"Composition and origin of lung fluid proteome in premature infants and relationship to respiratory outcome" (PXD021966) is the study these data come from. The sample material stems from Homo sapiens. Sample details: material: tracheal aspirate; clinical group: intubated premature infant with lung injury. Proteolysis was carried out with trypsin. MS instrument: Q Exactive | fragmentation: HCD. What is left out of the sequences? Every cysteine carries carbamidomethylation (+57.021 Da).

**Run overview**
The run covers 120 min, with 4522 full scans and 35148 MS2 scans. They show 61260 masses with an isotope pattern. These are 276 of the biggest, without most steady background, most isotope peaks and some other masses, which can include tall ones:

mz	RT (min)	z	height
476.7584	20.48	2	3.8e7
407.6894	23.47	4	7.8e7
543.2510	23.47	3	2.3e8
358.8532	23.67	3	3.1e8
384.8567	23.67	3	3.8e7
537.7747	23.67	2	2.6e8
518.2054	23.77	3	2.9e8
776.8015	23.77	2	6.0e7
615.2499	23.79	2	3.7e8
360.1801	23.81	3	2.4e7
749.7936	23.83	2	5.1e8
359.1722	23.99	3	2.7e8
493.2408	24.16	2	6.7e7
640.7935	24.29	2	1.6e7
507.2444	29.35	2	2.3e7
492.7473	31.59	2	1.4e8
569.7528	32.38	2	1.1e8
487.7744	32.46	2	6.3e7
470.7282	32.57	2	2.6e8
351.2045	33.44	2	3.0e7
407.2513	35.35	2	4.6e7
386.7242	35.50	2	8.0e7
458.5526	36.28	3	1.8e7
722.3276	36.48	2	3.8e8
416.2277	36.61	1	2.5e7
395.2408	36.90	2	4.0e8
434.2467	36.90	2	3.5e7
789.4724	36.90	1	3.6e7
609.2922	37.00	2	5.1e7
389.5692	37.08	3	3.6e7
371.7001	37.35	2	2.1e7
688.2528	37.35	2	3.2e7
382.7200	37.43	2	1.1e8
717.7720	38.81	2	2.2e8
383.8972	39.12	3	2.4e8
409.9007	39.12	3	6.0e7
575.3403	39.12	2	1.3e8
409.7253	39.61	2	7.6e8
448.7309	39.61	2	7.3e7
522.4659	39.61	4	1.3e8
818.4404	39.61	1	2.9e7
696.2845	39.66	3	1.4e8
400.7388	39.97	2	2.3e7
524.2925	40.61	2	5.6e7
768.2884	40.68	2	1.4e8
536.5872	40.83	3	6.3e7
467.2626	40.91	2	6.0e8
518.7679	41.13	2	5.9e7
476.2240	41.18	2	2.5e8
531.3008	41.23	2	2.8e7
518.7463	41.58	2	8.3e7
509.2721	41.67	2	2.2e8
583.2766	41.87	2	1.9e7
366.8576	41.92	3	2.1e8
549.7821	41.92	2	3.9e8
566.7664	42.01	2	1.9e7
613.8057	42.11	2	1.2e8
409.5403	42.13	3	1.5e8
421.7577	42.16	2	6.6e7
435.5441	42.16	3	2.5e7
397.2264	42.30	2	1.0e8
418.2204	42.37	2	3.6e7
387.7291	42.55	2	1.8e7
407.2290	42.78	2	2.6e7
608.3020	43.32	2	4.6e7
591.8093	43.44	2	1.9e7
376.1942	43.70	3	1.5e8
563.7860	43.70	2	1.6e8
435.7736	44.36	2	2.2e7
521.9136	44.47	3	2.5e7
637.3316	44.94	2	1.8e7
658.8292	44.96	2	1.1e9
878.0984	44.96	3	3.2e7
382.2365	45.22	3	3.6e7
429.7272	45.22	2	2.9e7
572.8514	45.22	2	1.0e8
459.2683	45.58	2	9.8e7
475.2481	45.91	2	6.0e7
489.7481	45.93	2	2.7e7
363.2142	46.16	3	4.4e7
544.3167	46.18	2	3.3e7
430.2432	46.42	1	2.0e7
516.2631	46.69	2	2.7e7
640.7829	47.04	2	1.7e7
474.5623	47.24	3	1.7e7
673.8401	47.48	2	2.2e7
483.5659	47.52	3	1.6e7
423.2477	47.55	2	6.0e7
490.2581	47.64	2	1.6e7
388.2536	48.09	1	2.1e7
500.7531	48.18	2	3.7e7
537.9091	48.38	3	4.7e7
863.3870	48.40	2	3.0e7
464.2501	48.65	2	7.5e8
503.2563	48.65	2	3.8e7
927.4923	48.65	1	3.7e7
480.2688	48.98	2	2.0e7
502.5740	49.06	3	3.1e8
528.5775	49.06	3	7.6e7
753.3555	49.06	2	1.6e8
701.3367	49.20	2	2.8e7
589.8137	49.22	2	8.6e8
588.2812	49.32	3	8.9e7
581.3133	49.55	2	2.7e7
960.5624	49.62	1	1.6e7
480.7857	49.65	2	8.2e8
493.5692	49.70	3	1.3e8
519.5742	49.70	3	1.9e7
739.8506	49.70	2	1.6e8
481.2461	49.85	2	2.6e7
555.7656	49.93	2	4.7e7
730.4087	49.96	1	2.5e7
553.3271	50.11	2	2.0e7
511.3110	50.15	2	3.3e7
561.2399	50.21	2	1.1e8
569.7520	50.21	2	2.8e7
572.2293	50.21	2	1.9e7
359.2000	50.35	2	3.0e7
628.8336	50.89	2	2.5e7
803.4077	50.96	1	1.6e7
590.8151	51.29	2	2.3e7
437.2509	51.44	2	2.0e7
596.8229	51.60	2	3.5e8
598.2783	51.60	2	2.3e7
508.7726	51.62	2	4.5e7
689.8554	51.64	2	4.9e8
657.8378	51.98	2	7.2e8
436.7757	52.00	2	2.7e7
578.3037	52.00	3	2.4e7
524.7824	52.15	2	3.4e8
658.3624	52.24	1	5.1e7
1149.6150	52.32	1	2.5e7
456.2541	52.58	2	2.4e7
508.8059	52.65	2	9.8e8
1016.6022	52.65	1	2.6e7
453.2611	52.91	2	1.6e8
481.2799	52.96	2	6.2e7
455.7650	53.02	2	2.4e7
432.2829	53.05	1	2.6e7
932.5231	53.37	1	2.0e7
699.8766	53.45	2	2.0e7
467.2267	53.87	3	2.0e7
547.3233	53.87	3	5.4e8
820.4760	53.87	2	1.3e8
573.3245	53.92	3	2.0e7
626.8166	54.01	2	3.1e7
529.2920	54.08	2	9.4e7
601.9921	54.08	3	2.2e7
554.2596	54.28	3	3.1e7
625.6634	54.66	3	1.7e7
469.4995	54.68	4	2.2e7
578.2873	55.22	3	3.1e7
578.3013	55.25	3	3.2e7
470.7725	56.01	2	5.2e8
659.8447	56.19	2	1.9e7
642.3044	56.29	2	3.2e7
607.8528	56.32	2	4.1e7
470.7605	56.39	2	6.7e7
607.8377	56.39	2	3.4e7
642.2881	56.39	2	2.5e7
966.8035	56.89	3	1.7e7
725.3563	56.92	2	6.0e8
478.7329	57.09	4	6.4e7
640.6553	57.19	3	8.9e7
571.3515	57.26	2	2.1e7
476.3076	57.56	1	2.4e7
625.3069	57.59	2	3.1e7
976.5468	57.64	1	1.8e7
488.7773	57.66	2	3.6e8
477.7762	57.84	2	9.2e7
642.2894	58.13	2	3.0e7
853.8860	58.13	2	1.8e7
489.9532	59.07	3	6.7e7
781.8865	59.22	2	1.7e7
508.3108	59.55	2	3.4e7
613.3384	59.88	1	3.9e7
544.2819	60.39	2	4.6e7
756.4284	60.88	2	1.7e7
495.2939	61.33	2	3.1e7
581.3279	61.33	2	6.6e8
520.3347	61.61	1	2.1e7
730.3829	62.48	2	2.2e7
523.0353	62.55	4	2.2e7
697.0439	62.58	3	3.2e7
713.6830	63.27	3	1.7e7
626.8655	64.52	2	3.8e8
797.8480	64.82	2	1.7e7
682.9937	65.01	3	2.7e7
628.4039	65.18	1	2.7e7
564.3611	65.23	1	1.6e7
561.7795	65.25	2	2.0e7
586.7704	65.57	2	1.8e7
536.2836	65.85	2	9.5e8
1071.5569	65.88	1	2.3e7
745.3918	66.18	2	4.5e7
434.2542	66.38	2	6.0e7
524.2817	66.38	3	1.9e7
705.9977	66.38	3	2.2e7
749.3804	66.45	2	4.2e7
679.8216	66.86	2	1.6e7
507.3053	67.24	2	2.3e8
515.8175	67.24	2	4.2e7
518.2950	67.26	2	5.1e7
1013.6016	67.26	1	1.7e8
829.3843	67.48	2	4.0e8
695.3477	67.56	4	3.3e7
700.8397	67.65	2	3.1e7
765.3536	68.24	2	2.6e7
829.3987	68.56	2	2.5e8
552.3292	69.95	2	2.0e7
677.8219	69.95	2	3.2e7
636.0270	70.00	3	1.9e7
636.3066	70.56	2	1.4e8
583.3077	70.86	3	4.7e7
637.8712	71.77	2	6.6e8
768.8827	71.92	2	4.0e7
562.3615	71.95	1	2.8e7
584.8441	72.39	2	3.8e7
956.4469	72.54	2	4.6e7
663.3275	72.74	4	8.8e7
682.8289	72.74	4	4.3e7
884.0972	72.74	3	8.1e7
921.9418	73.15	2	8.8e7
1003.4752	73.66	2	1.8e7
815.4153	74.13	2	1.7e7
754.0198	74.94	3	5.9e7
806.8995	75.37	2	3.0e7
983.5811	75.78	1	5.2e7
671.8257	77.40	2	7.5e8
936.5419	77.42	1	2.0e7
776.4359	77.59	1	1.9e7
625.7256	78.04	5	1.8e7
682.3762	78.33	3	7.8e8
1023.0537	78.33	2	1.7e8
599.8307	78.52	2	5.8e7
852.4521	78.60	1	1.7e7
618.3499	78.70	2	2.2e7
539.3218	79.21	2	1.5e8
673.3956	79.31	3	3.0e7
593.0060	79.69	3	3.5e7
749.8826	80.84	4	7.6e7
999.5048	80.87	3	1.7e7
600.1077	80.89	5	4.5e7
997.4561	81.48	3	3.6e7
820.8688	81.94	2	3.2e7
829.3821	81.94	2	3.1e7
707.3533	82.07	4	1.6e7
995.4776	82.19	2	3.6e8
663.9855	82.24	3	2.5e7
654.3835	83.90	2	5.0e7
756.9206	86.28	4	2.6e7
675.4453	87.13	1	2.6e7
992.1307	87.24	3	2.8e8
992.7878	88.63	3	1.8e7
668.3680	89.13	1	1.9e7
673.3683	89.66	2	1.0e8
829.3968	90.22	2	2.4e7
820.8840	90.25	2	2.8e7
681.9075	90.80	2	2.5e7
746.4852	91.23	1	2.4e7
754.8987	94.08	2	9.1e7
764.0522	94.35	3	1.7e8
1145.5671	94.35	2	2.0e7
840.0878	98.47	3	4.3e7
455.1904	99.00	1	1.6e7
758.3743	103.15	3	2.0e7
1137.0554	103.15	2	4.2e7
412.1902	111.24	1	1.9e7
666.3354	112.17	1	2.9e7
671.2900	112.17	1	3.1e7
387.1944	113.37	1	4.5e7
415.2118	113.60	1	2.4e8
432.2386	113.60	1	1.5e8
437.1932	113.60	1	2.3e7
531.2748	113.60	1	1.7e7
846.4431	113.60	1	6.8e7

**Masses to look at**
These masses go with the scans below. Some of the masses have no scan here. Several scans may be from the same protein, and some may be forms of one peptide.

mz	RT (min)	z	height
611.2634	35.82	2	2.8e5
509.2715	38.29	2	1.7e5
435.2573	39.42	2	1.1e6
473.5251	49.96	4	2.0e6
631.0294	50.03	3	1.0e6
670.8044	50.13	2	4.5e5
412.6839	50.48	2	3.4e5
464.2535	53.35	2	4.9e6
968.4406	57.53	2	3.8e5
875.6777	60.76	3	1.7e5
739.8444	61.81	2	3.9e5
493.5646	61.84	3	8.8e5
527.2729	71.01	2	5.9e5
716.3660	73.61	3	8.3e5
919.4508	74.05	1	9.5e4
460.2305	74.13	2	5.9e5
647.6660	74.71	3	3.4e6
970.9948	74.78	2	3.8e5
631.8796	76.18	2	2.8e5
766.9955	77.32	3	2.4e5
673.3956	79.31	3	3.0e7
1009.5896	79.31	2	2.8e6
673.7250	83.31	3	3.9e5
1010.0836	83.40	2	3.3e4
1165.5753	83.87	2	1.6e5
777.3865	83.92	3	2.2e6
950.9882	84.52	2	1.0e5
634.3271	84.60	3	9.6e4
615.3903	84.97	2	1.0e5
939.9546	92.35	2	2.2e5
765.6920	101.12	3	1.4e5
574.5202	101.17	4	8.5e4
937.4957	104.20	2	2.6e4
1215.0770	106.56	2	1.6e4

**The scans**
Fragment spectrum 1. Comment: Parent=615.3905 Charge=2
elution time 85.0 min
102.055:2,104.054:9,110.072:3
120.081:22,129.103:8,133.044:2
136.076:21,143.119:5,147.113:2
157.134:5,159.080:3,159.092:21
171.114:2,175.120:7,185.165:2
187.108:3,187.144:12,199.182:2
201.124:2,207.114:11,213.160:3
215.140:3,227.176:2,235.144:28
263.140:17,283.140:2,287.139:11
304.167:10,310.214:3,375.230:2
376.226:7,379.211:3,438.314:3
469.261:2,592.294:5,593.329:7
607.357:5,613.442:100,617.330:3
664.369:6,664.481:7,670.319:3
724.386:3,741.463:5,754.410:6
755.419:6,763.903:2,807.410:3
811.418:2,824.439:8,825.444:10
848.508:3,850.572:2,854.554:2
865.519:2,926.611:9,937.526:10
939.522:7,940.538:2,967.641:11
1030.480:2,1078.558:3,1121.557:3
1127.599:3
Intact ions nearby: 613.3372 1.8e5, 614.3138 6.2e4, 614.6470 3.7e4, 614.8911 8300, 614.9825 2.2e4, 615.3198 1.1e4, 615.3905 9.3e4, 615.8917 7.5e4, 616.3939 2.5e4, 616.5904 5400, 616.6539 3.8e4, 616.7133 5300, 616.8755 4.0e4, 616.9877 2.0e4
Candidates:
1. YVIIKPLVWV 60%
Protein: Serum amyloid P-component (APCS, P02743), if the peptide is right
Identified fragments:
304.167 → y2
741.463 → y6
854.554 → y7
967.641 → y8
263.140 → b2
376.226 → b3
926.611 → b8
235.144 → a2
310.214 → int(PLV)
136.076 → immonium Y
159.092 → immonium W

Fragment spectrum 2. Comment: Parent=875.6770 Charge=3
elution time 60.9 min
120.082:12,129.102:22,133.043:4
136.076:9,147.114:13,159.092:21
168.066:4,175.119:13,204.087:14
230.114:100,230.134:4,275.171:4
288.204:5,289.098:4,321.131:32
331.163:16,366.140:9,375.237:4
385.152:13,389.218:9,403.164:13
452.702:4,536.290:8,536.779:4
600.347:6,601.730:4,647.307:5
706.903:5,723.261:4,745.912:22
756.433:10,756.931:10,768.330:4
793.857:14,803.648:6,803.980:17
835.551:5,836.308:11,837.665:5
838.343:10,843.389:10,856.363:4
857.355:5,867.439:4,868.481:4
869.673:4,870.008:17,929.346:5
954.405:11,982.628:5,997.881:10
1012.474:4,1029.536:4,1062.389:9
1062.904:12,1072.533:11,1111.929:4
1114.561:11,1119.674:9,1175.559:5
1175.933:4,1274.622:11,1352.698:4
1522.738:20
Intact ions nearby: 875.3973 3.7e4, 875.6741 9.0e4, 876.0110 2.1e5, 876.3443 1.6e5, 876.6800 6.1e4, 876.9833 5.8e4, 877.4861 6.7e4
Candidates:
1. DTWVEHWPEEDECQDEENQK with a sodium ion in place of a proton (+21.982 Da); the site is not settled 90%
Protein: Complement C3 (C3, P01024)
Identified fragments:
147.114 → y1
275.171 → y2
389.218 → y3
647.307 → y5
723.261 → y11 2+
836.308 → y13 2+
929.346 → y14 2+
997.881 → y15 2+
1062.389 → y16 2+
1111.929 → y17 2+
803.648 → y18 3+
403.164 → b3
768.330 → b6
954.405 → b7
1175.933 → b18 2+
129.102 → y1-H2O
385.152 → b3-H2O
869.673 → prec-H2O 3+
870.008 → prec-NH3 3+
133.043 → immonium C(cam)
159.092 → immonium W

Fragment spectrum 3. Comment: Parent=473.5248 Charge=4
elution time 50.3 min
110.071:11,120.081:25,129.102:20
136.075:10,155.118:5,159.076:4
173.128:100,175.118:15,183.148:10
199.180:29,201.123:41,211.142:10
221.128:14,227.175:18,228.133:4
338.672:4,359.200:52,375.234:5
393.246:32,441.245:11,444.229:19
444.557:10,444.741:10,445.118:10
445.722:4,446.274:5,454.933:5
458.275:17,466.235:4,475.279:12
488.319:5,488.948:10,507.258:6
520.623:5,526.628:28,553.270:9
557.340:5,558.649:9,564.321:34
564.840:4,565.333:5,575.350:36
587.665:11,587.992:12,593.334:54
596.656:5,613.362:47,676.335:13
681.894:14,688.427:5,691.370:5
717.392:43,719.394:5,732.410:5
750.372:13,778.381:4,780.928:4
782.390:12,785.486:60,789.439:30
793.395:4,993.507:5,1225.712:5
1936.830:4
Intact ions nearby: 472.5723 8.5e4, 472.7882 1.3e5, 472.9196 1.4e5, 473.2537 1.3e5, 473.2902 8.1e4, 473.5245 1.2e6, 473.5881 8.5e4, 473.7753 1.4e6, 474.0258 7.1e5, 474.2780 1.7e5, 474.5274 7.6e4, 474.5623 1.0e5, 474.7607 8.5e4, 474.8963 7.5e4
Candidates:
1. LSINTHPSQKPLSITVR 99%
Protein: Complement C3 (C3, P01024)
Identified fragments:
175.118 → y1
375.234 → y3
488.319 → y4
575.350 → y5
688.427 → y6
785.486 → y7
393.246 → y7 2+
564.840 → y10 2+
1225.712 → y11
613.362 → y11 2+
681.894 → y12 2+
454.933 → y12 3+
732.410 → y13 2+
789.439 → y14 2+
526.628 → y14 3+
564.321 → y15 3+
593.334 → y16 3+
201.123 → b2
557.340 → y5-H2O
780.928 → y14-NH3 2+
173.128 → a2
183.148 → int(PL-CO)
211.142 → int(PL)
228.133 → int(IN)
441.245 → int(PSQK)
110.071 → immonium H

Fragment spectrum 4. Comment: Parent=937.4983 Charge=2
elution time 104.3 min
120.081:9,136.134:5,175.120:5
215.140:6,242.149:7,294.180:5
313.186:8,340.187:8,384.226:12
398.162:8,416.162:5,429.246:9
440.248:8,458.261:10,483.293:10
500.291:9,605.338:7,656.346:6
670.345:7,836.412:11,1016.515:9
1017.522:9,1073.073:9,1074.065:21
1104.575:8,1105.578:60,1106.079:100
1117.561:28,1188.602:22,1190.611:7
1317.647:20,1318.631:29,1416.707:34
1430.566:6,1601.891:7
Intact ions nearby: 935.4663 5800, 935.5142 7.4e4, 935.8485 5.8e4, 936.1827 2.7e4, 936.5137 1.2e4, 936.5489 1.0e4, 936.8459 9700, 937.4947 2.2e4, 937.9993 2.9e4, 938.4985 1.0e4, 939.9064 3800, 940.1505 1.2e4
Candidates:
1. TLSGVVEATAAAFFNTFK 90%
Protein: Mucin-5AC (MUC5AC, P98088)
Identified fragments:
294.180 → y2
656.346 → y5
1016.515 → y9
1117.561 → y10
1188.602 → y11
1317.647 → y12
1416.707 → y13
215.140 → b2
458.261 → b5
440.248 → b5-H2O
120.081 → immonium F
1017.522 → y9 13C

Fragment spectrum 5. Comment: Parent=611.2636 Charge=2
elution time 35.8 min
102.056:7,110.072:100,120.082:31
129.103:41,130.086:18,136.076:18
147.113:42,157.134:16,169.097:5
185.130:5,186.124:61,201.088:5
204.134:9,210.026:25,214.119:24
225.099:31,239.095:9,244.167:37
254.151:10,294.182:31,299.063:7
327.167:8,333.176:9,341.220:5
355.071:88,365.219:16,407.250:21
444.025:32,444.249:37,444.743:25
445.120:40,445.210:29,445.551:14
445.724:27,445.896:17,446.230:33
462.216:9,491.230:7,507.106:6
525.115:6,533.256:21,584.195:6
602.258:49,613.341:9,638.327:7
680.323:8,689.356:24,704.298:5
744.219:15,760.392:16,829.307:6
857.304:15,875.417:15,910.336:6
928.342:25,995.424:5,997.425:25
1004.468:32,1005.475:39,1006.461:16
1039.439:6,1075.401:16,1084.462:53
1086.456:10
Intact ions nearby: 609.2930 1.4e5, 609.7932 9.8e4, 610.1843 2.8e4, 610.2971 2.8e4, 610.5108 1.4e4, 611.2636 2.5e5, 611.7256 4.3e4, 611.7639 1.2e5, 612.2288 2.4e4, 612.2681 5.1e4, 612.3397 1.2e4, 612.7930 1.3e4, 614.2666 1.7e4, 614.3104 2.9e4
Candidates:
1. HSEDDCLAFK 99%
Protein: Complement C3 (C3, P01024)
Identified fragments:
147.113 → y1
294.182 → y2
365.219 → y3
638.327 → y5
997.425 → y8
1084.462 → y9
225.099 → b2
584.195 → b5
744.219 → b6
857.304 → b7
928.342 → b8
1075.401 → b9
129.103 → y1-H2O
130.086 → y1-NH3
910.336 → b8-H2O
829.307 → a7
602.258 → prec-H2O 2+
102.056 → immonium E
110.072 → immonium H
120.082 → immonium F

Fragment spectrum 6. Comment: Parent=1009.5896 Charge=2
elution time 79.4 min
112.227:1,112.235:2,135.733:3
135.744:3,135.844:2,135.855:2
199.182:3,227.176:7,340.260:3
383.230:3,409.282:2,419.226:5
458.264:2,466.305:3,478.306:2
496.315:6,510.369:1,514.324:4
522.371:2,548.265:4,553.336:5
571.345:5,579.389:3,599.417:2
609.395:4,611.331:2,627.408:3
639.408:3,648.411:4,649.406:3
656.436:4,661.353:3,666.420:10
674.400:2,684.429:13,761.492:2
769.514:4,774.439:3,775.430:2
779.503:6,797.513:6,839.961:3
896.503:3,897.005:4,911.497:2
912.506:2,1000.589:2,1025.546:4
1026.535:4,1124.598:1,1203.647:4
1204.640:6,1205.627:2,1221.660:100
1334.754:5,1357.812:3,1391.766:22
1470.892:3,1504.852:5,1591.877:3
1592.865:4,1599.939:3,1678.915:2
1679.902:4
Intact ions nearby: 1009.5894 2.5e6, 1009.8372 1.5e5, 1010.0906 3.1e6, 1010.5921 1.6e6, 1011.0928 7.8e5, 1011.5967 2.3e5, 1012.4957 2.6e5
Candidates:
1. LLLSSLGIPVNHLIEGSQK 99%
Protein: Secretoglobin family 3A member 1 (SCGB3A1, Q96QR1)
Identified fragments:
419.226 → y4
548.265 → y5
661.353 → y6
774.439 → y7
911.497 → y8
1025.546 → y9
1124.598 → y10
1221.660 → y11
611.331 → y11 2+
1334.754 → y12
1391.766 → y13
1504.852 → y14
1591.877 → y15
1678.915 → y16
839.961 → y16 2+
896.503 → y17 2+
227.176 → b2
340.260 → b3
514.324 → b5
627.408 → b6
684.429 → b7
797.513 → b8
1357.812 → b13
1470.892 → b14
1599.939 → b15
1203.647 → y11-H2O
1204.640 → y11-NH3
409.282 → b4-H2O
496.315 → b5-H2O
609.395 → b6-H2O
666.420 → b7-H2O
779.503 → b8-H2O
199.182 → a2
599.417 → a6
656.436 → a7
769.514 → a8
1000.589 → prec-H2O 2+
674.400 → int(PVNHLI)
897.005 → y17 2+ 13C
912.506 → y8 13C

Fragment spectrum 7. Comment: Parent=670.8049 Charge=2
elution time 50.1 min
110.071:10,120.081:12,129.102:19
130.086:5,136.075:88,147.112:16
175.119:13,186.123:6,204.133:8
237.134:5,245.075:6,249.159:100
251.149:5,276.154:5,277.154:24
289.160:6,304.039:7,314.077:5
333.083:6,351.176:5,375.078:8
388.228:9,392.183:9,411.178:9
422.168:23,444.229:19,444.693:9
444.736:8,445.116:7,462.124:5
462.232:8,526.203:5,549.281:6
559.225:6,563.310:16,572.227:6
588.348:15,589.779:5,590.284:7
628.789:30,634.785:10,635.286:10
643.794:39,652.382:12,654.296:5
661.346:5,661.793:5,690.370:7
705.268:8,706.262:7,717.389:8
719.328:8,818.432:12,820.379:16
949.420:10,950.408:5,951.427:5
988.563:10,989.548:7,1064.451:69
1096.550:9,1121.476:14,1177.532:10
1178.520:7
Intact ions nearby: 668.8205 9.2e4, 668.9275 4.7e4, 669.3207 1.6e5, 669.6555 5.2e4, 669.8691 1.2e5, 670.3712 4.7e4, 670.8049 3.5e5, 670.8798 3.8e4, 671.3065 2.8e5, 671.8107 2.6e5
Candidates:
1. YLDETEQWEK 99%
Protein: Complement C3 (C3, P01024)
Identified fragments:
147.112 → y1
276.154 → y2
462.232 → y3
590.284 → y4
719.328 → y5
820.379 → y6
949.420 → y7
1064.451 → y8
1177.532 → y9
277.154 → b2
392.183 → b3
129.102 → y1-H2O
130.086 → y1-NH3
444.229 → y3-H2O
249.159 → a2
661.793 → prec-H2O 2+
245.075 → int(DE)
136.075 → immonium Y

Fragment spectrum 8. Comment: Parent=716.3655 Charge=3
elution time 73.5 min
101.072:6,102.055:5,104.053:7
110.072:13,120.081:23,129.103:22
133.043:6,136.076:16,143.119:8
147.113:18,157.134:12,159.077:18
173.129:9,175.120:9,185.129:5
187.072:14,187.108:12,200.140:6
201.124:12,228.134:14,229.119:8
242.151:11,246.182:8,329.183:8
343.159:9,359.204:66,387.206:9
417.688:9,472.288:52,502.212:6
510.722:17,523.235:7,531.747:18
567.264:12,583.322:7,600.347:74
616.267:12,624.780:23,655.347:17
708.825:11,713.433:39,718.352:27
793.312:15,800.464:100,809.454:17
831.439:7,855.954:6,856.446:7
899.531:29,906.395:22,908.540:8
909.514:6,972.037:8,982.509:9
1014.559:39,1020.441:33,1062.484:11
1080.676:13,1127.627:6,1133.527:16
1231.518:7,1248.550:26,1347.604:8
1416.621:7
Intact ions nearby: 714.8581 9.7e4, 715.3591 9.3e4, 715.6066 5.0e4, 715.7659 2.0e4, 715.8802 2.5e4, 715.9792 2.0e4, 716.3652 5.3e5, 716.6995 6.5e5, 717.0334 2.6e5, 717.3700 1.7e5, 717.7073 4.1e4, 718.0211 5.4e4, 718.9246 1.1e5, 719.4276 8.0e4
Candidates:
1. DAPDHQELNLDVSLQLPSR 99%
Protein: Complement C3 (C3, P01024)
Identified fragments:
175.120 → y1
359.204 → y3
472.288 → y4
600.347 → y5
713.433 → y6
800.464 → y7
899.531 → y8
1014.559 → y9
187.072 → b2
793.312 → b7
906.395 → b8
1020.441 → b9
510.722 → b9 2+
1133.527 → b10
567.264 → b10 2+
1248.550 → b11
624.780 → b11 2+
228.134 → y4-NH3 2+
583.322 → y5-NH3
502.212 → b9-NH3 2+
1231.518 → b11-NH3
616.267 → b11-NH3 2+
708.825 → b13-H2O 2+
159.077 → a2
173.129 → int(SL-CO)
187.108 → int(VS)
201.124 → int(SL)
229.119 → int(LD)
242.151 → int(LQ)
329.183 → int(SLQ)
343.159 → int(NLD)
101.072 → immonium Q
102.055 → immonium E
110.072 → immonium H

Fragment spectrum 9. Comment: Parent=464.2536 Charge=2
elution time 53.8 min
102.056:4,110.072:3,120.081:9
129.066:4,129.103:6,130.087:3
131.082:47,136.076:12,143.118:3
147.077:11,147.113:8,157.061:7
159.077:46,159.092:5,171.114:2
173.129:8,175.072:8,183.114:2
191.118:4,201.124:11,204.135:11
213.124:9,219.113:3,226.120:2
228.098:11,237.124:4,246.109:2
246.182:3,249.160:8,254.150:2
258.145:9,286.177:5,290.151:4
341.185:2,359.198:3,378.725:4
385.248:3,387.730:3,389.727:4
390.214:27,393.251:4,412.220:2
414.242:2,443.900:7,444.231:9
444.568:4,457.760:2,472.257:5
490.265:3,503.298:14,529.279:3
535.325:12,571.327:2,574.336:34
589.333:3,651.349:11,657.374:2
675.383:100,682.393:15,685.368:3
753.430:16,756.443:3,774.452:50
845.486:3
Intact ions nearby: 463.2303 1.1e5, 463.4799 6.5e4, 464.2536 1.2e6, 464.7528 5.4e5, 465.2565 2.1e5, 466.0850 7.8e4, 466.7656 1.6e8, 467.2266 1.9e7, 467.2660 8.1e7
Candidates:
1. SSAFAAFVK 99%
Protein: Complement C3 (C3, P01024)
Identified fragments:
147.113 → y1
246.182 → y2
393.251 → y3
535.325 → y5
682.393 → y6
753.430 → y7
175.072 → b2
246.109 → b3
129.103 → y1-H2O
130.087 → y1-NH3
412.220 → y8-NH3 2+
157.061 → b2-H2O
228.098 → b3-H2O
147.077 → a2
120.081 → immonium F

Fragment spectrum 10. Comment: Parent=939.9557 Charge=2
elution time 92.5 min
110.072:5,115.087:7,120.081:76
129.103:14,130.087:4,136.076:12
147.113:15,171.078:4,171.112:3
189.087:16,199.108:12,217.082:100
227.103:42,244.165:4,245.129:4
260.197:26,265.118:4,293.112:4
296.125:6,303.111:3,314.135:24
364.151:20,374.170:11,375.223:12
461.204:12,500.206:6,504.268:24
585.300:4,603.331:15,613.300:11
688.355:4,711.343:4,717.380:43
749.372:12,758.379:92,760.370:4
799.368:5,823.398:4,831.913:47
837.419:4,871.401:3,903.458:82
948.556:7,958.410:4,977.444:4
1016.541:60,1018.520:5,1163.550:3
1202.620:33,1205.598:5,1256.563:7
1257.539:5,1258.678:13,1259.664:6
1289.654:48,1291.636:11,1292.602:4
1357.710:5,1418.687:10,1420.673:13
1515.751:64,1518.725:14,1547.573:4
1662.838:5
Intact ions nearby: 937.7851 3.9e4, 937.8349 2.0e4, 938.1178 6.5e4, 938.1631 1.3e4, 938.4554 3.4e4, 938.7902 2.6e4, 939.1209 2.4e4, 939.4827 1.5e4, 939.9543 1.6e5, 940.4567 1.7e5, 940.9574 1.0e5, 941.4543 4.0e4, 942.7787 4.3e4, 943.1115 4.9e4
Candidates:
1. SEFPESWLWNVEDLK 99%
Protein: Complement C3 (C3, P01024)
Identified fragments:
147.113 → y1
260.197 → y2
375.223 → y3
504.268 → y4
603.331 → y5
717.380 → y6
903.458 → y7
1016.541 → y8
1202.620 → y9
1289.654 → y10
1418.687 → y11
1515.751 → y12
758.379 → y12 2+
831.913 → y13 2+
217.082 → b2
364.151 → b3
461.204 → b4
129.103 → y1-H2O
130.087 → y1-NH3
749.372 → y12-H2O 2+
823.398 → y13-NH3 2+
189.087 → a2
199.108 → int(PE-CO)
227.103 → int(PE)
245.129 → int(FP)
296.125 → int(PES-H2O)
314.135 → int(PES)
374.170 → int(EFP)
613.300 → int(PESWL)
120.081 → immonium F

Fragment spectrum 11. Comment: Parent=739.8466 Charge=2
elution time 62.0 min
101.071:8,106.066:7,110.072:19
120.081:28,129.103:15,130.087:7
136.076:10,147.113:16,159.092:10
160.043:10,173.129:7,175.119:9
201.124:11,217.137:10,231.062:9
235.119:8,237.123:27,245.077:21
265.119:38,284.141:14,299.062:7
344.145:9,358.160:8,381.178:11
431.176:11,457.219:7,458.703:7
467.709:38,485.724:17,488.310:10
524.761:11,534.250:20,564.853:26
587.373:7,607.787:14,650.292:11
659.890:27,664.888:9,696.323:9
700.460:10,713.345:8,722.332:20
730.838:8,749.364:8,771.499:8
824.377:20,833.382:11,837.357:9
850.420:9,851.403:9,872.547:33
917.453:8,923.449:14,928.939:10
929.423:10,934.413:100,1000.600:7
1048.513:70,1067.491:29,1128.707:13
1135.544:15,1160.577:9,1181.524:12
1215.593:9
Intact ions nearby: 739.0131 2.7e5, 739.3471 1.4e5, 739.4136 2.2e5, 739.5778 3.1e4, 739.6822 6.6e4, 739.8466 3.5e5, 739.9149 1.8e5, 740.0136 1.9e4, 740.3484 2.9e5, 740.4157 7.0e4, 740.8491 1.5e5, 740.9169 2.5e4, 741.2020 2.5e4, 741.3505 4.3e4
Candidates:
1. N(+0.98)DLSPTTVMSEGAR 98%
Protein: Flavin reductase (NADPH) (BLVRB, P30043)
Identified fragments:
175.119 → y1
650.292 → y6
749.364 → y7
850.420 → y8
1048.513 → y10
524.761 → y10 2+
1135.544 → y11
231.062 → b2
344.145 → b3
431.176 → b4
833.382 → y8-NH3
730.838 → prec-H2O 2+

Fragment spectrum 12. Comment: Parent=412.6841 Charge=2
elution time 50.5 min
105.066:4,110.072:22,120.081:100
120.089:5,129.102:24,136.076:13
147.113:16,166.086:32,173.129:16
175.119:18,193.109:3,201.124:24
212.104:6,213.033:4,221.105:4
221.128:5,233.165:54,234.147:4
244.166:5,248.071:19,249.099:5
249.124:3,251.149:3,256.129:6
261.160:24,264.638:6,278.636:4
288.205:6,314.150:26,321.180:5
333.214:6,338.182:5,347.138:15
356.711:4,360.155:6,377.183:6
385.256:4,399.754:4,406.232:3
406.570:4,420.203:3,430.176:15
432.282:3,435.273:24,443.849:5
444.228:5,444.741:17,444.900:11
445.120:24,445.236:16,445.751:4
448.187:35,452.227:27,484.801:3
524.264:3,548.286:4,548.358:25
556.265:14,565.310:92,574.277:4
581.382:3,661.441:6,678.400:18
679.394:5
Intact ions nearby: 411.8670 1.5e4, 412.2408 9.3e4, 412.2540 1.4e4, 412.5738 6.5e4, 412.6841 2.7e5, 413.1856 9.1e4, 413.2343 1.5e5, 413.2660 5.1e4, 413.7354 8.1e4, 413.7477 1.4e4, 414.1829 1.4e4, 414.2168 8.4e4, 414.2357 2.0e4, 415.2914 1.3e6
Candidates:
1. SCVTPNF 80%
Protein: WAP four-disulfide core domain protein 2 (WFDC2, Q14508), if the peptide is right
Identified fragments:
166.086 → y1
377.183 → y3
248.071 → b2
347.138 → b3
448.187 → b4
360.155 → y3-NH3
430.176 → b4-H2O
120.081 → immonium F

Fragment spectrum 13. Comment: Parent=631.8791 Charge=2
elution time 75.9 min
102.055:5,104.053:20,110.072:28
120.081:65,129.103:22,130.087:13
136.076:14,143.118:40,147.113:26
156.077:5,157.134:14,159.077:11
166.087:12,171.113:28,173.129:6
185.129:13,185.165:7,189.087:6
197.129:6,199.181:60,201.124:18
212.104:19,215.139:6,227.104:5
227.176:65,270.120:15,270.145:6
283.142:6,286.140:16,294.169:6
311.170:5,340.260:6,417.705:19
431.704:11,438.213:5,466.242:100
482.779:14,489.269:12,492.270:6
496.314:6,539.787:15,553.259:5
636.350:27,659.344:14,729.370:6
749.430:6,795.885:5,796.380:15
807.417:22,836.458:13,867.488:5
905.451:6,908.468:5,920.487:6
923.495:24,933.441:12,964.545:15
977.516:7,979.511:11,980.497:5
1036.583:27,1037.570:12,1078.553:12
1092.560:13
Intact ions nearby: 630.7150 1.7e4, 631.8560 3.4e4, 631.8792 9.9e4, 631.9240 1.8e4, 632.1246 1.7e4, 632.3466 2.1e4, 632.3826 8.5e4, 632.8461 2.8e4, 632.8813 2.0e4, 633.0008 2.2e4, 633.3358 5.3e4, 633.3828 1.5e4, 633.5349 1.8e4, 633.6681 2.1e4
Relative to scan 6, the neutral mass is about 755.42 Da lighter. The peaks in common include that scan's b2 and b3. Moved by the same mass: that scan's y8 to 156.077 (y1 here), y9 to 270.120 (y2 here), y11 to 466.242 (y4 here), y13 to 636.350 (y6 here), y14 to 749.430 (y7 here).
Candidates:
1. LLLSSLGIPVNH 99%
Protein: Secretoglobin family 3A member 1 (SCGB3A1, Q96QR1)
Identified fragments:
156.077 → y1
270.120 → y2
466.242 → y4
636.350 → y6
749.430 → y7
836.458 → y8
923.495 → y9
1036.583 → y10
227.176 → b2
340.260 → b3
496.314 → b5-H2O
199.181 → a2
311.170 → int(PVN)
110.072 → immonium H

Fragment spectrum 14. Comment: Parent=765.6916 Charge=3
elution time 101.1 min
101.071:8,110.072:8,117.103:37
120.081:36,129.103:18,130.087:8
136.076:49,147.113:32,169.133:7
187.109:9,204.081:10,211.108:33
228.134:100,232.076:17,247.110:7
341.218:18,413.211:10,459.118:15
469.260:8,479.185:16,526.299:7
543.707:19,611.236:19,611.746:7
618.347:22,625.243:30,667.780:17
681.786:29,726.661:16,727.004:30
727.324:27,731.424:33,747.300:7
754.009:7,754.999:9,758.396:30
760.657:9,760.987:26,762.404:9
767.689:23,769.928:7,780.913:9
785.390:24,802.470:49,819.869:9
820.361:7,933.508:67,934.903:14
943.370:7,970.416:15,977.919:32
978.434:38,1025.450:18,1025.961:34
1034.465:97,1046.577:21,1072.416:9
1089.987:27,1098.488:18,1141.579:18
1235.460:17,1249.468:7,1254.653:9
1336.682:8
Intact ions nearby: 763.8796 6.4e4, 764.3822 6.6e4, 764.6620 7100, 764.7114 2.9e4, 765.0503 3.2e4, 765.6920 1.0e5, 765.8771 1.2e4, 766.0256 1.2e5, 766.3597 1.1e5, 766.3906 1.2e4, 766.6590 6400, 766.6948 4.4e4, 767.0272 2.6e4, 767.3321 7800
Candidates:
1. VQLSNDFDEYIMAIEQTIK plus a calcium ion in place of two protons (+37.947 Da), site not determined 90%
Protein: Complement C3 (C3, P01024)
Identified fragments:
147.113 → y1
618.347 → y5
731.424 → y6
802.470 → y7
933.508 → y8
1046.577 → y9
819.869 → y13 2+
977.919 → y16 2+
1034.465 → y17 2+
1098.488 → y18 2+
228.134 → b2
341.218 → b3
1249.468 → b10
129.103 → y1-H2O
130.087 → y1-NH3
1025.450 → y17-H2O 2+
1025.961 → y17-NH3 2+
1089.987 → y18-NH3 2+
211.108 → b2-NH3
101.071 → immonium Q
120.081 → immonium F
136.076 → immonium Y

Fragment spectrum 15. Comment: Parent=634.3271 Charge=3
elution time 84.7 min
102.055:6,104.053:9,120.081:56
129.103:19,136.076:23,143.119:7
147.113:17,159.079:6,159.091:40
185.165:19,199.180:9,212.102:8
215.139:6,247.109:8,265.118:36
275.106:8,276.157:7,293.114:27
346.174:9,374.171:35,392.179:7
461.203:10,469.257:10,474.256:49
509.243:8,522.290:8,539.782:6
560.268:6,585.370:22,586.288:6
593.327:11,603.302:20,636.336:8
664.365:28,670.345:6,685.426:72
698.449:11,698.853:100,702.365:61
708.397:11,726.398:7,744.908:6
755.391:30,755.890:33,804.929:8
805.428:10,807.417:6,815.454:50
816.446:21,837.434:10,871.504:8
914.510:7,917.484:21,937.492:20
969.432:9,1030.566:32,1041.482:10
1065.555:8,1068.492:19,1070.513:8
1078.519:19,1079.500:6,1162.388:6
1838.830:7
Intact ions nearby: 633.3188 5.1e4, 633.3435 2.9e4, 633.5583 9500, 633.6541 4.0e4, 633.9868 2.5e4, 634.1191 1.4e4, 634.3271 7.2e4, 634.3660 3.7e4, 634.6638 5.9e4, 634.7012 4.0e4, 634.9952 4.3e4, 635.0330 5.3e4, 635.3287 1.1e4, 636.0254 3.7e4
Candidates:
1. EYVLPSFEVIVEPTEK with a sodium ion in place of a proton (+21.982 Da); the site is not settled 90%
Protein: Complement C3 (C3, P01024)
Identified fragments:
147.113 → y1
276.157 → y2
474.256 → y4
603.302 → y5
702.365 → y6
815.454 → y7
914.510 → y8
1065.555 → y9
698.853 → y12 2+
755.391 → y13 2+
804.929 → y14 2+
293.114 → b2
392.179 → b3
129.103 → y1-H2O
275.106 → b2-H2O
374.171 → b3-H2O
969.432 → b8-H2O
1068.492 → b9-H2O
102.055 → a1
265.118 → a2
120.081 → immonium F
136.076 → immonium Y
755.890 → y13 2+ 13C
805.428 → y14 2+ 13C

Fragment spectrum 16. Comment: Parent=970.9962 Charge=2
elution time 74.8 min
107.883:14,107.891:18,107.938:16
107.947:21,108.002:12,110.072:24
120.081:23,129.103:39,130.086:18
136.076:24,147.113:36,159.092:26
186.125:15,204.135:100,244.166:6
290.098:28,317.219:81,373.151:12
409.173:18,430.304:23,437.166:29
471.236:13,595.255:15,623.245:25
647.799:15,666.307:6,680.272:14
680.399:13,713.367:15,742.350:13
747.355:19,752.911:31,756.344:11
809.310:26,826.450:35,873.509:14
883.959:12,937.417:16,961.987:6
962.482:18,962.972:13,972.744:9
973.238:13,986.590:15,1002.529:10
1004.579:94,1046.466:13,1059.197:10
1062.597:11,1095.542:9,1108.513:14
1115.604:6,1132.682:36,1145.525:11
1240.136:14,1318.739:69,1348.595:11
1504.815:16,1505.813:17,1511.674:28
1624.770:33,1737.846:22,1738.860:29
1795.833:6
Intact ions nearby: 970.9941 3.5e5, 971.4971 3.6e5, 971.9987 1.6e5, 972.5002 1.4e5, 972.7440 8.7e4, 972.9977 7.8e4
Candidates:
1. SSDFWGEKPNLSYIIGK 99%
Protein: Complement C3 (C3, P01024)
Identified fragments:
147.113 → y1
204.135 → y2
317.219 → y3
430.304 → y4
680.399 → y6
1004.579 → y9
1132.682 → y10
1318.739 → y12
1504.815 → y13
752.911 → y13 2+
826.450 → y14 2+
883.959 → y15 2+
290.098 → b3
437.166 → b4
623.245 → b5
680.272 → b6
809.310 → b7
937.417 → b8
1511.674 → b13
756.344 → b13 2+
1624.770 → b14
1737.846 → b15
129.103 → y1-H2O
130.086 → y1-NH3
186.125 → y2-H2O
666.307 → b12-NH3 2+
409.173 → a4
595.255 → a5
961.987 → prec-H2O 2+
962.482 → prec-NH3 2+
373.151 → int(WGE)
120.081 → immonium F
136.076 → immonium Y
159.092 → immonium W
1505.813 → y13 13C
1738.860 → b15 13C

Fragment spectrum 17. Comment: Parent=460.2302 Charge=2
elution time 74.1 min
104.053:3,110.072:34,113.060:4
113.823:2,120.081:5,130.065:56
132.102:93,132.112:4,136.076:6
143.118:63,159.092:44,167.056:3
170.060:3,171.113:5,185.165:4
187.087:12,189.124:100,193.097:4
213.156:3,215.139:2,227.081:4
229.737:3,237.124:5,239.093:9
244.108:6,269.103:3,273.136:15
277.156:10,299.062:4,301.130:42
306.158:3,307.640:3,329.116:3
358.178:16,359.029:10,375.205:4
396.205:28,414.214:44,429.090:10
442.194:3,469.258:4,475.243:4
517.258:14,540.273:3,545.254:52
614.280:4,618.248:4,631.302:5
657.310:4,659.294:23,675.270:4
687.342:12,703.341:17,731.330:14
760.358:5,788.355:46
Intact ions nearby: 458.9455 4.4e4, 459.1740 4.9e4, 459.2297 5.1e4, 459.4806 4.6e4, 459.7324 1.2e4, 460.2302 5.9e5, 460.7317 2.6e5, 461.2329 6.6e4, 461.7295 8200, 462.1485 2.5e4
Candidates:
1. HYLMWGL 95%
Protein: Complement C3 (C3, P01024)
Identified fragments:
132.102 → y1
189.124 → y2
375.205 → y3
301.130 → b2
414.214 → b3
545.254 → b4
731.330 → b5
788.355 → b6
171.113 → y2-H2O
396.205 → b3-H2O
517.258 → a4
703.341 → a5
760.358 → a6
244.108 → int(WG)
277.156 → int(YL)
104.053 → immonium M
110.072 → immonium H
136.076 → immonium Y
159.092 → immonium W

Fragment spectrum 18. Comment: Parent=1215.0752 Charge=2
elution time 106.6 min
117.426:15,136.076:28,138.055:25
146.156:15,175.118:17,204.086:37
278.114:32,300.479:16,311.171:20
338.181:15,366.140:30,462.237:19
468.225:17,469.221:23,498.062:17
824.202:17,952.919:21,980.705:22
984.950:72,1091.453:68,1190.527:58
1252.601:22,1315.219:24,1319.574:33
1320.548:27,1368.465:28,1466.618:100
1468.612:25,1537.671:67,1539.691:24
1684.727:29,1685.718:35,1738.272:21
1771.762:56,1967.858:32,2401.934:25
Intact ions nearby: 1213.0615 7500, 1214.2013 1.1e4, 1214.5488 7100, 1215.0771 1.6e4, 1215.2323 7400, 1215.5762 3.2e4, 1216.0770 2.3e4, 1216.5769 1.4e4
Candidates:
1. ALYNPVSFAFEVTQDFMMYR 99%
Protein: Pro-cathepsin H (CTSH, P09668)
Identified fragments:
175.118 → y1
338.181 → y2
469.221 → y3
1091.453 → y8
1190.527 → y9
1319.574 → y10
1466.618 → y11
1537.671 → y12
1684.727 → y13
1771.762 → y14
1967.858 → y16
462.237 → b4
278.114 → int(YN)
311.171 → int(NPV)
136.076 → immonium Y
1685.718 → y13 13C

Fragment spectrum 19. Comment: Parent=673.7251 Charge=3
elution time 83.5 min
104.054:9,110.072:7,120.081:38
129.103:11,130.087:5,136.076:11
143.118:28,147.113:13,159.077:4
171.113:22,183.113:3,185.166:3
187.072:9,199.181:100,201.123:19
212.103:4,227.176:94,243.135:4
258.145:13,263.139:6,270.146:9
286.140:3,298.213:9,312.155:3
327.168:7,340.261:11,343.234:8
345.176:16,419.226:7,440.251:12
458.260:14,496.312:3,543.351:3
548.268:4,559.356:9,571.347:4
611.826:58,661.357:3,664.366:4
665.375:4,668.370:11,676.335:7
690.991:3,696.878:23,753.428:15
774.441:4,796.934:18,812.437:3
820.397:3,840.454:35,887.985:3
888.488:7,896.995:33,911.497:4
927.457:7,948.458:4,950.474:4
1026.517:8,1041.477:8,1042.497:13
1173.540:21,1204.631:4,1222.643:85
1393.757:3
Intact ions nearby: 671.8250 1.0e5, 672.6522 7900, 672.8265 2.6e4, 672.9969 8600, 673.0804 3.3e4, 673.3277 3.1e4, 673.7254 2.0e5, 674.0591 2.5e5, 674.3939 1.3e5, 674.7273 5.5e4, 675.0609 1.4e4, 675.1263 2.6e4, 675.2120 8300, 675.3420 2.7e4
Against scan 6, the neutral mass is about 0.99 Da heavier. The peaks in common include scan 6's b2, b3, y4, y5, y6, y7 and y8. Moved by the same mass, divided by the ion's charge: scan 6's y9 to 1026.517, y11 to 1222.643, y11 2+ to 611.826, y16 2+ to 840.454, y17 2+ to 896.995.
Candidates:
1. LLLSSLGIPVN(+0.98)HLIEGSQK 99%
Protein: Secretoglobin family 3A member 1 (SCGB3A1, Q96QR1)
Identified fragments:
147.113 → y1
419.226 → y4
548.268 → y5
661.357 → y6
774.441 → y7
911.497 → y8
1026.517 → y9
1222.643 → y11
611.826 → y11 2+
668.370 → y12 2+
696.878 → y13 2+
753.428 → y14 2+
796.934 → y15 2+
840.454 → y16 2+
896.995 → y17 2+
227.176 → b2
340.261 → b3
129.103 → y1-H2O
130.087 → y1-NH3
258.145 → y2-NH3
345.176 → y3-NH3
1204.631 → y11-H2O
887.985 → y17-H2O 2+
888.488 → y17-NH3 2+
496.312 → b5-H2O
199.181 → a2
143.118 → int(LG-CO)
159.077 → int(EG-CO)
171.113 → int(LG)
183.113 → int(LS-H2O)
187.072 → int(EG)
201.123 → int(LS)
243.135 → int(IE)
312.155 → int(PVN(+0.98))
110.072 → immonium H

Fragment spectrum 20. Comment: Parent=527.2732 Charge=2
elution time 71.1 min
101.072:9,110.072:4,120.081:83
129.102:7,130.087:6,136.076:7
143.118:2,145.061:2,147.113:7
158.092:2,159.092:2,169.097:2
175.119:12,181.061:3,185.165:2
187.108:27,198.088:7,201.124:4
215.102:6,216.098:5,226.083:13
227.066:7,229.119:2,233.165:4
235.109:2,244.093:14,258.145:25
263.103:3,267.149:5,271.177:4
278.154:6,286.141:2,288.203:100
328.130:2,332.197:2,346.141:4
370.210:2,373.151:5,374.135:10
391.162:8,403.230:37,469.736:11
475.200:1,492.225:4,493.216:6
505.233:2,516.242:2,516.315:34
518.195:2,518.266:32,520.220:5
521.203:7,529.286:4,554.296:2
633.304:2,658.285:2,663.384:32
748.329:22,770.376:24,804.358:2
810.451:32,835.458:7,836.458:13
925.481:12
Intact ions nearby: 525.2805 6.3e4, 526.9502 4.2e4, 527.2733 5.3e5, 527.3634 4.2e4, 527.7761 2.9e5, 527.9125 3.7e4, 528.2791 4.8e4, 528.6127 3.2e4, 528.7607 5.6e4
Candidates:
1. QDFFIDLR 99%
Protein: Complement C3 (C3, P01024)
Identified fragments:
175.119 → y1
288.203 → y2
403.230 → y3
516.315 → y4
663.384 → y5
332.197 → y5 2+
810.451 → y6
925.481 → y7
244.093 → b2
391.162 → b3
158.092 → y1-NH3
271.177 → y2-NH3
226.083 → b2-H2O
227.066 → b2-NH3
373.151 → b3-H2O
374.135 → b3-NH3
520.220 → b4-H2O
521.203 → b4-NH3
633.304 → b5-H2O
748.329 → b6-H2O
101.072 → a1
216.098 → a2
518.266 → prec-H2O 2+
201.124 → int(ID-CO)
229.119 → int(ID)
235.109 → int(DF-CO)
263.103 → int(DF)
120.081 → immonium F

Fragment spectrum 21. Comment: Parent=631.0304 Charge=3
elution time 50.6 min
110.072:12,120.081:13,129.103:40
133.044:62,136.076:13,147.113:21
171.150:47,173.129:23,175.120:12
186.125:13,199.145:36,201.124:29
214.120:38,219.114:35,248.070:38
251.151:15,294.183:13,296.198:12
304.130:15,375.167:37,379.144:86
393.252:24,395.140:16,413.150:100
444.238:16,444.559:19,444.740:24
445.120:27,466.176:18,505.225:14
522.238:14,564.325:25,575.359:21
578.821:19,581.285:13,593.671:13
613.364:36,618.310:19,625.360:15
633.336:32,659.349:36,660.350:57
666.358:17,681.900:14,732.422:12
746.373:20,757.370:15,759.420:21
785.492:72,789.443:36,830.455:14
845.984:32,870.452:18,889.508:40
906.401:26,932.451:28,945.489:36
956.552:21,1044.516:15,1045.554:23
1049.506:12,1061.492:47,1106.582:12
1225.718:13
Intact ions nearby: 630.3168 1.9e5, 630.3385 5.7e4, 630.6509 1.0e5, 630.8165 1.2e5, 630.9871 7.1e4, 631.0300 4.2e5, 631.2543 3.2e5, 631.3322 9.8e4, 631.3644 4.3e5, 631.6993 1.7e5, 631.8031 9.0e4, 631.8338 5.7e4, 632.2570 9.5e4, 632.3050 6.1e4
Same neutral mass as scan 3, at another charge and at about the same time. The peaks in common include scan 3's y7, y7 2+, y11, y11 2+, y12 2+, y13 2+, y14 2+ and y15 3+.
Candidates:
1. LSINTHPSQKPLSITVR 99%
Protein: Complement C3 (C3, P01024)
Identified fragments:
175.120 → y1
575.359 → y5
785.492 → y7
393.252 → y7 2+
1225.718 → y11
613.364 → y11 2+
681.900 → y12 2+
732.422 → y13 2+
789.443 → y14 2+
845.984 → y15 2+
564.325 → y15 3+
889.508 → y16 2+
201.124 → b2
666.358 → b6
1106.582 → b10
296.198 → b3-H2O
746.373 → b7-NH3
173.129 → a2
625.360 → prec-NH3 3+
110.072 → immonium H

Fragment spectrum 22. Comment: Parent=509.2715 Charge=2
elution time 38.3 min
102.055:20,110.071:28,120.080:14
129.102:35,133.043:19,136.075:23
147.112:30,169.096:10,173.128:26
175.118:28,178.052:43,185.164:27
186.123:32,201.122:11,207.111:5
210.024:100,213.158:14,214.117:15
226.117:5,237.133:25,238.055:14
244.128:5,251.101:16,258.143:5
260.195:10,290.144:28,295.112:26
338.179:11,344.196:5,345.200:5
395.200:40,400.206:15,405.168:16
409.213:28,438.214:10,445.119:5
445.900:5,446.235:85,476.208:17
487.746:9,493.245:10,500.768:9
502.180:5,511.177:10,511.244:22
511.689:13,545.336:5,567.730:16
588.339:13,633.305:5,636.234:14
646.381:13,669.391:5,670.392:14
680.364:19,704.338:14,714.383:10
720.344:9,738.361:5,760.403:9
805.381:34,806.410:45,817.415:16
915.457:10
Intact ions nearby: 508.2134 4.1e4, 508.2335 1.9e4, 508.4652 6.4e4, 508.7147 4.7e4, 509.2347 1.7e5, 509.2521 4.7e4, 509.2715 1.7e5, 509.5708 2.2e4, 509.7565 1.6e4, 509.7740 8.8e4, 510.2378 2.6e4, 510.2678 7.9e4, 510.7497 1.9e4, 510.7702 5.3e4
Candidates:
1. TVHVWGYR 98%
Protein: Killin (KLLN, B2CW77)
Identified fragments:
175.118 → y1
395.200 → y3
817.415 → y6
409.213 → y6 2+
201.122 → b2
338.179 → b3
680.364 → b6
173.128 → a2
110.071 → immonium H
136.075 → immonium Y

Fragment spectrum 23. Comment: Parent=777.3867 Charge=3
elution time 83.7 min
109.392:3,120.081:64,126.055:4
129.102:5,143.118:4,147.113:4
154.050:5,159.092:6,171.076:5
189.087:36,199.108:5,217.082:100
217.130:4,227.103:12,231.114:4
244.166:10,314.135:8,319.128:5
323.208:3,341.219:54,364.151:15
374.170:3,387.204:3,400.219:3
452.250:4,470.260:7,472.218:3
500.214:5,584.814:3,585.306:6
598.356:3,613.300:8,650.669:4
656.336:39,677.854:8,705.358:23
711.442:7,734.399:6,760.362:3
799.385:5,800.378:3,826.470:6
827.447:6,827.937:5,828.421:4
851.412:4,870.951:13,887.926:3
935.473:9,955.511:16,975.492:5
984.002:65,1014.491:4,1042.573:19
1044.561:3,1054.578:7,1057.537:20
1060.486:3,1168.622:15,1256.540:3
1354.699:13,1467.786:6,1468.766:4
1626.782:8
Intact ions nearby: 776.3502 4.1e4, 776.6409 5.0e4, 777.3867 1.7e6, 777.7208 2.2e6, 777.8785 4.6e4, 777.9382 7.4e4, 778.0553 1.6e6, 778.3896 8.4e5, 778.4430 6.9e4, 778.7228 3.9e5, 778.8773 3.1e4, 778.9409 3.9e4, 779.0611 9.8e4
Against scan 10, the neutral mass is about 451.24 Da heavier. Recurring here: scan 10's b2, b3 and y1. Shifted by that mass: that scan's y2 to 711.442 (y6 here), y3 to 826.470 (y7 here), y4 to 955.511 (y8 here), y5 to 1054.578 (y9 here), y6 to 1168.622 (y10 here).
Candidates:
1. SEFPESWLWNVEDLKEPPK 99%
Protein: Complement C3 (C3, P01024)
Identified fragments:
147.113 → y1
244.166 → y2
341.219 → y3
470.260 → y4
598.356 → y5
711.442 → y6
826.470 → y7
955.511 → y8
1054.578 → y9
1168.622 → y10
584.814 → y10 2+
1354.699 → y11
677.854 → y11 2+
1467.786 → y12
734.399 → y12 2+
870.951 → y14 2+
935.473 → y15 2+
984.002 → y16 2+
656.336 → y16 3+
1057.537 → y17 2+
705.358 → y17 3+
217.082 → b2
364.151 → b3
129.102 → y1-H2O
323.208 → y3-H2O
452.250 → y4-H2O
975.492 → y16-NH3 2+
189.087 → a2
199.108 → int(PE-CO)
227.103 → int(PE)
314.135 → int(PES)
374.170 → int(EFP)
387.204 → int(SWL)
500.214 → int(PESW)
613.300 → int(PESWL)
120.081 → immonium F
159.092 → immonium W

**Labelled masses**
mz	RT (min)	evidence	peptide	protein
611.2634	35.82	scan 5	HSEDDCLAFK	C3
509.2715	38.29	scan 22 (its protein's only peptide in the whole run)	TVHVWGYR	KLLN (rests on one peptide)
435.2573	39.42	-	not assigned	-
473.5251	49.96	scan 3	LSINTHPSQKPLSITVR	C3
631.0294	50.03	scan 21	LSINTHPSQKPLSITVR	C3
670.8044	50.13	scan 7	YLDETEQWEK	C3
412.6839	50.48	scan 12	SCVTPNF (uncertain)	WFDC2, if the peptide is right
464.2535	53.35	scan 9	SSAFAAFVK	C3
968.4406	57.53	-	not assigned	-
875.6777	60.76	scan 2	DTWVEHWPEEDECQDEENQK plus a sodium ion in place of a proton (+21.982 Da), site not determined	C3
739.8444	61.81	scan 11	N(+0.98)DLSPTTVMSEGAR	BLVRB
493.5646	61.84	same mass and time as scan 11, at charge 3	N(+0.98)DLSPTTVMSEGAR	BLVRB
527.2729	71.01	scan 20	QDFFIDLR	C3
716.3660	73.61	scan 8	DAPDHQELNLDVSLQLPSR	C3
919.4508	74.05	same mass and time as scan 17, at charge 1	HYLMWGL	C3
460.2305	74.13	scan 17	HYLMWGL	C3
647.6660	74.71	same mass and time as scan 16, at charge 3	SSDFWGEKPNLSYIIGK	C3
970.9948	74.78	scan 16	SSDFWGEKPNLSYIIGK	C3
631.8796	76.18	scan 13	LLLSSLGIPVNH	SCGB3A1
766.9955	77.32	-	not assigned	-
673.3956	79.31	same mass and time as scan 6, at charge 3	LLLSSLGIPVNHLIEGSQK	SCGB3A1
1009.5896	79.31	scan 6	LLLSSLGIPVNHLIEGSQK	SCGB3A1
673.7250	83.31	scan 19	LLLSSLGIPVN(+0.98)HLIEGSQK	SCGB3A1
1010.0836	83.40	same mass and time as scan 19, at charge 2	LLLSSLGIPVN(+0.98)HLIEGSQK	SCGB3A1
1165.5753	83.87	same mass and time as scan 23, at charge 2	SEFPESWLWNVEDLKEPPK	C3
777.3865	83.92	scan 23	SEFPESWLWNVEDLKEPPK	C3
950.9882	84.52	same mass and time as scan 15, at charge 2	EYVLPSFEVIVEPTEK with a sodium ion in place of a proton (+21.982 Da); the site is not settled	C3
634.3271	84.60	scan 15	EYVLPSFEVIVEPTEK with a sodium ion in place of a proton (+21.982 Da) (unlocalised)	C3
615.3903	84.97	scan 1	YVIIKPLVWV (uncertain)	APCS, if the peptide is right
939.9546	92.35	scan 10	SEFPESWLWNVEDLK	C3
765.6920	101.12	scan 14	VQLSNDFDEYIMAIEQTIK with a calcium ion in place of two protons (+37.947 Da) (unlocalised)	C3
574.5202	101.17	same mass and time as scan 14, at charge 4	VQLSNDFDEYIMAIEQTIK with a calcium ion in place of two protons (+37.947 Da) (unlocalised)	C3
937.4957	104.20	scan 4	TLSGVVEATAAAFFNTFK	MUC5AC
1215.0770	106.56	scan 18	ALYNPVSFAFEVTQDFMMYR	CTSH

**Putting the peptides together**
- Scans 2, 3, 5, 7, 8, 9, 10, 14, 15, 16, 17, 20, 21 and 23: 13 peptides of Complement C3 (C3, P01024). These scans cover residues 226-241, 409-425, 765-783, 827-834, 1027-1036, 1063-1071, 1285-1303, 1453-1462, 1552-1570 and 1601-1644 of its 1663 residues.
- Scans 6, 13 and 19: 2 peptides of Secretoglobin family 3A member 1 (SCGB3A1, Q96QR1). These scans cover residues 59-77 of its 104 residues.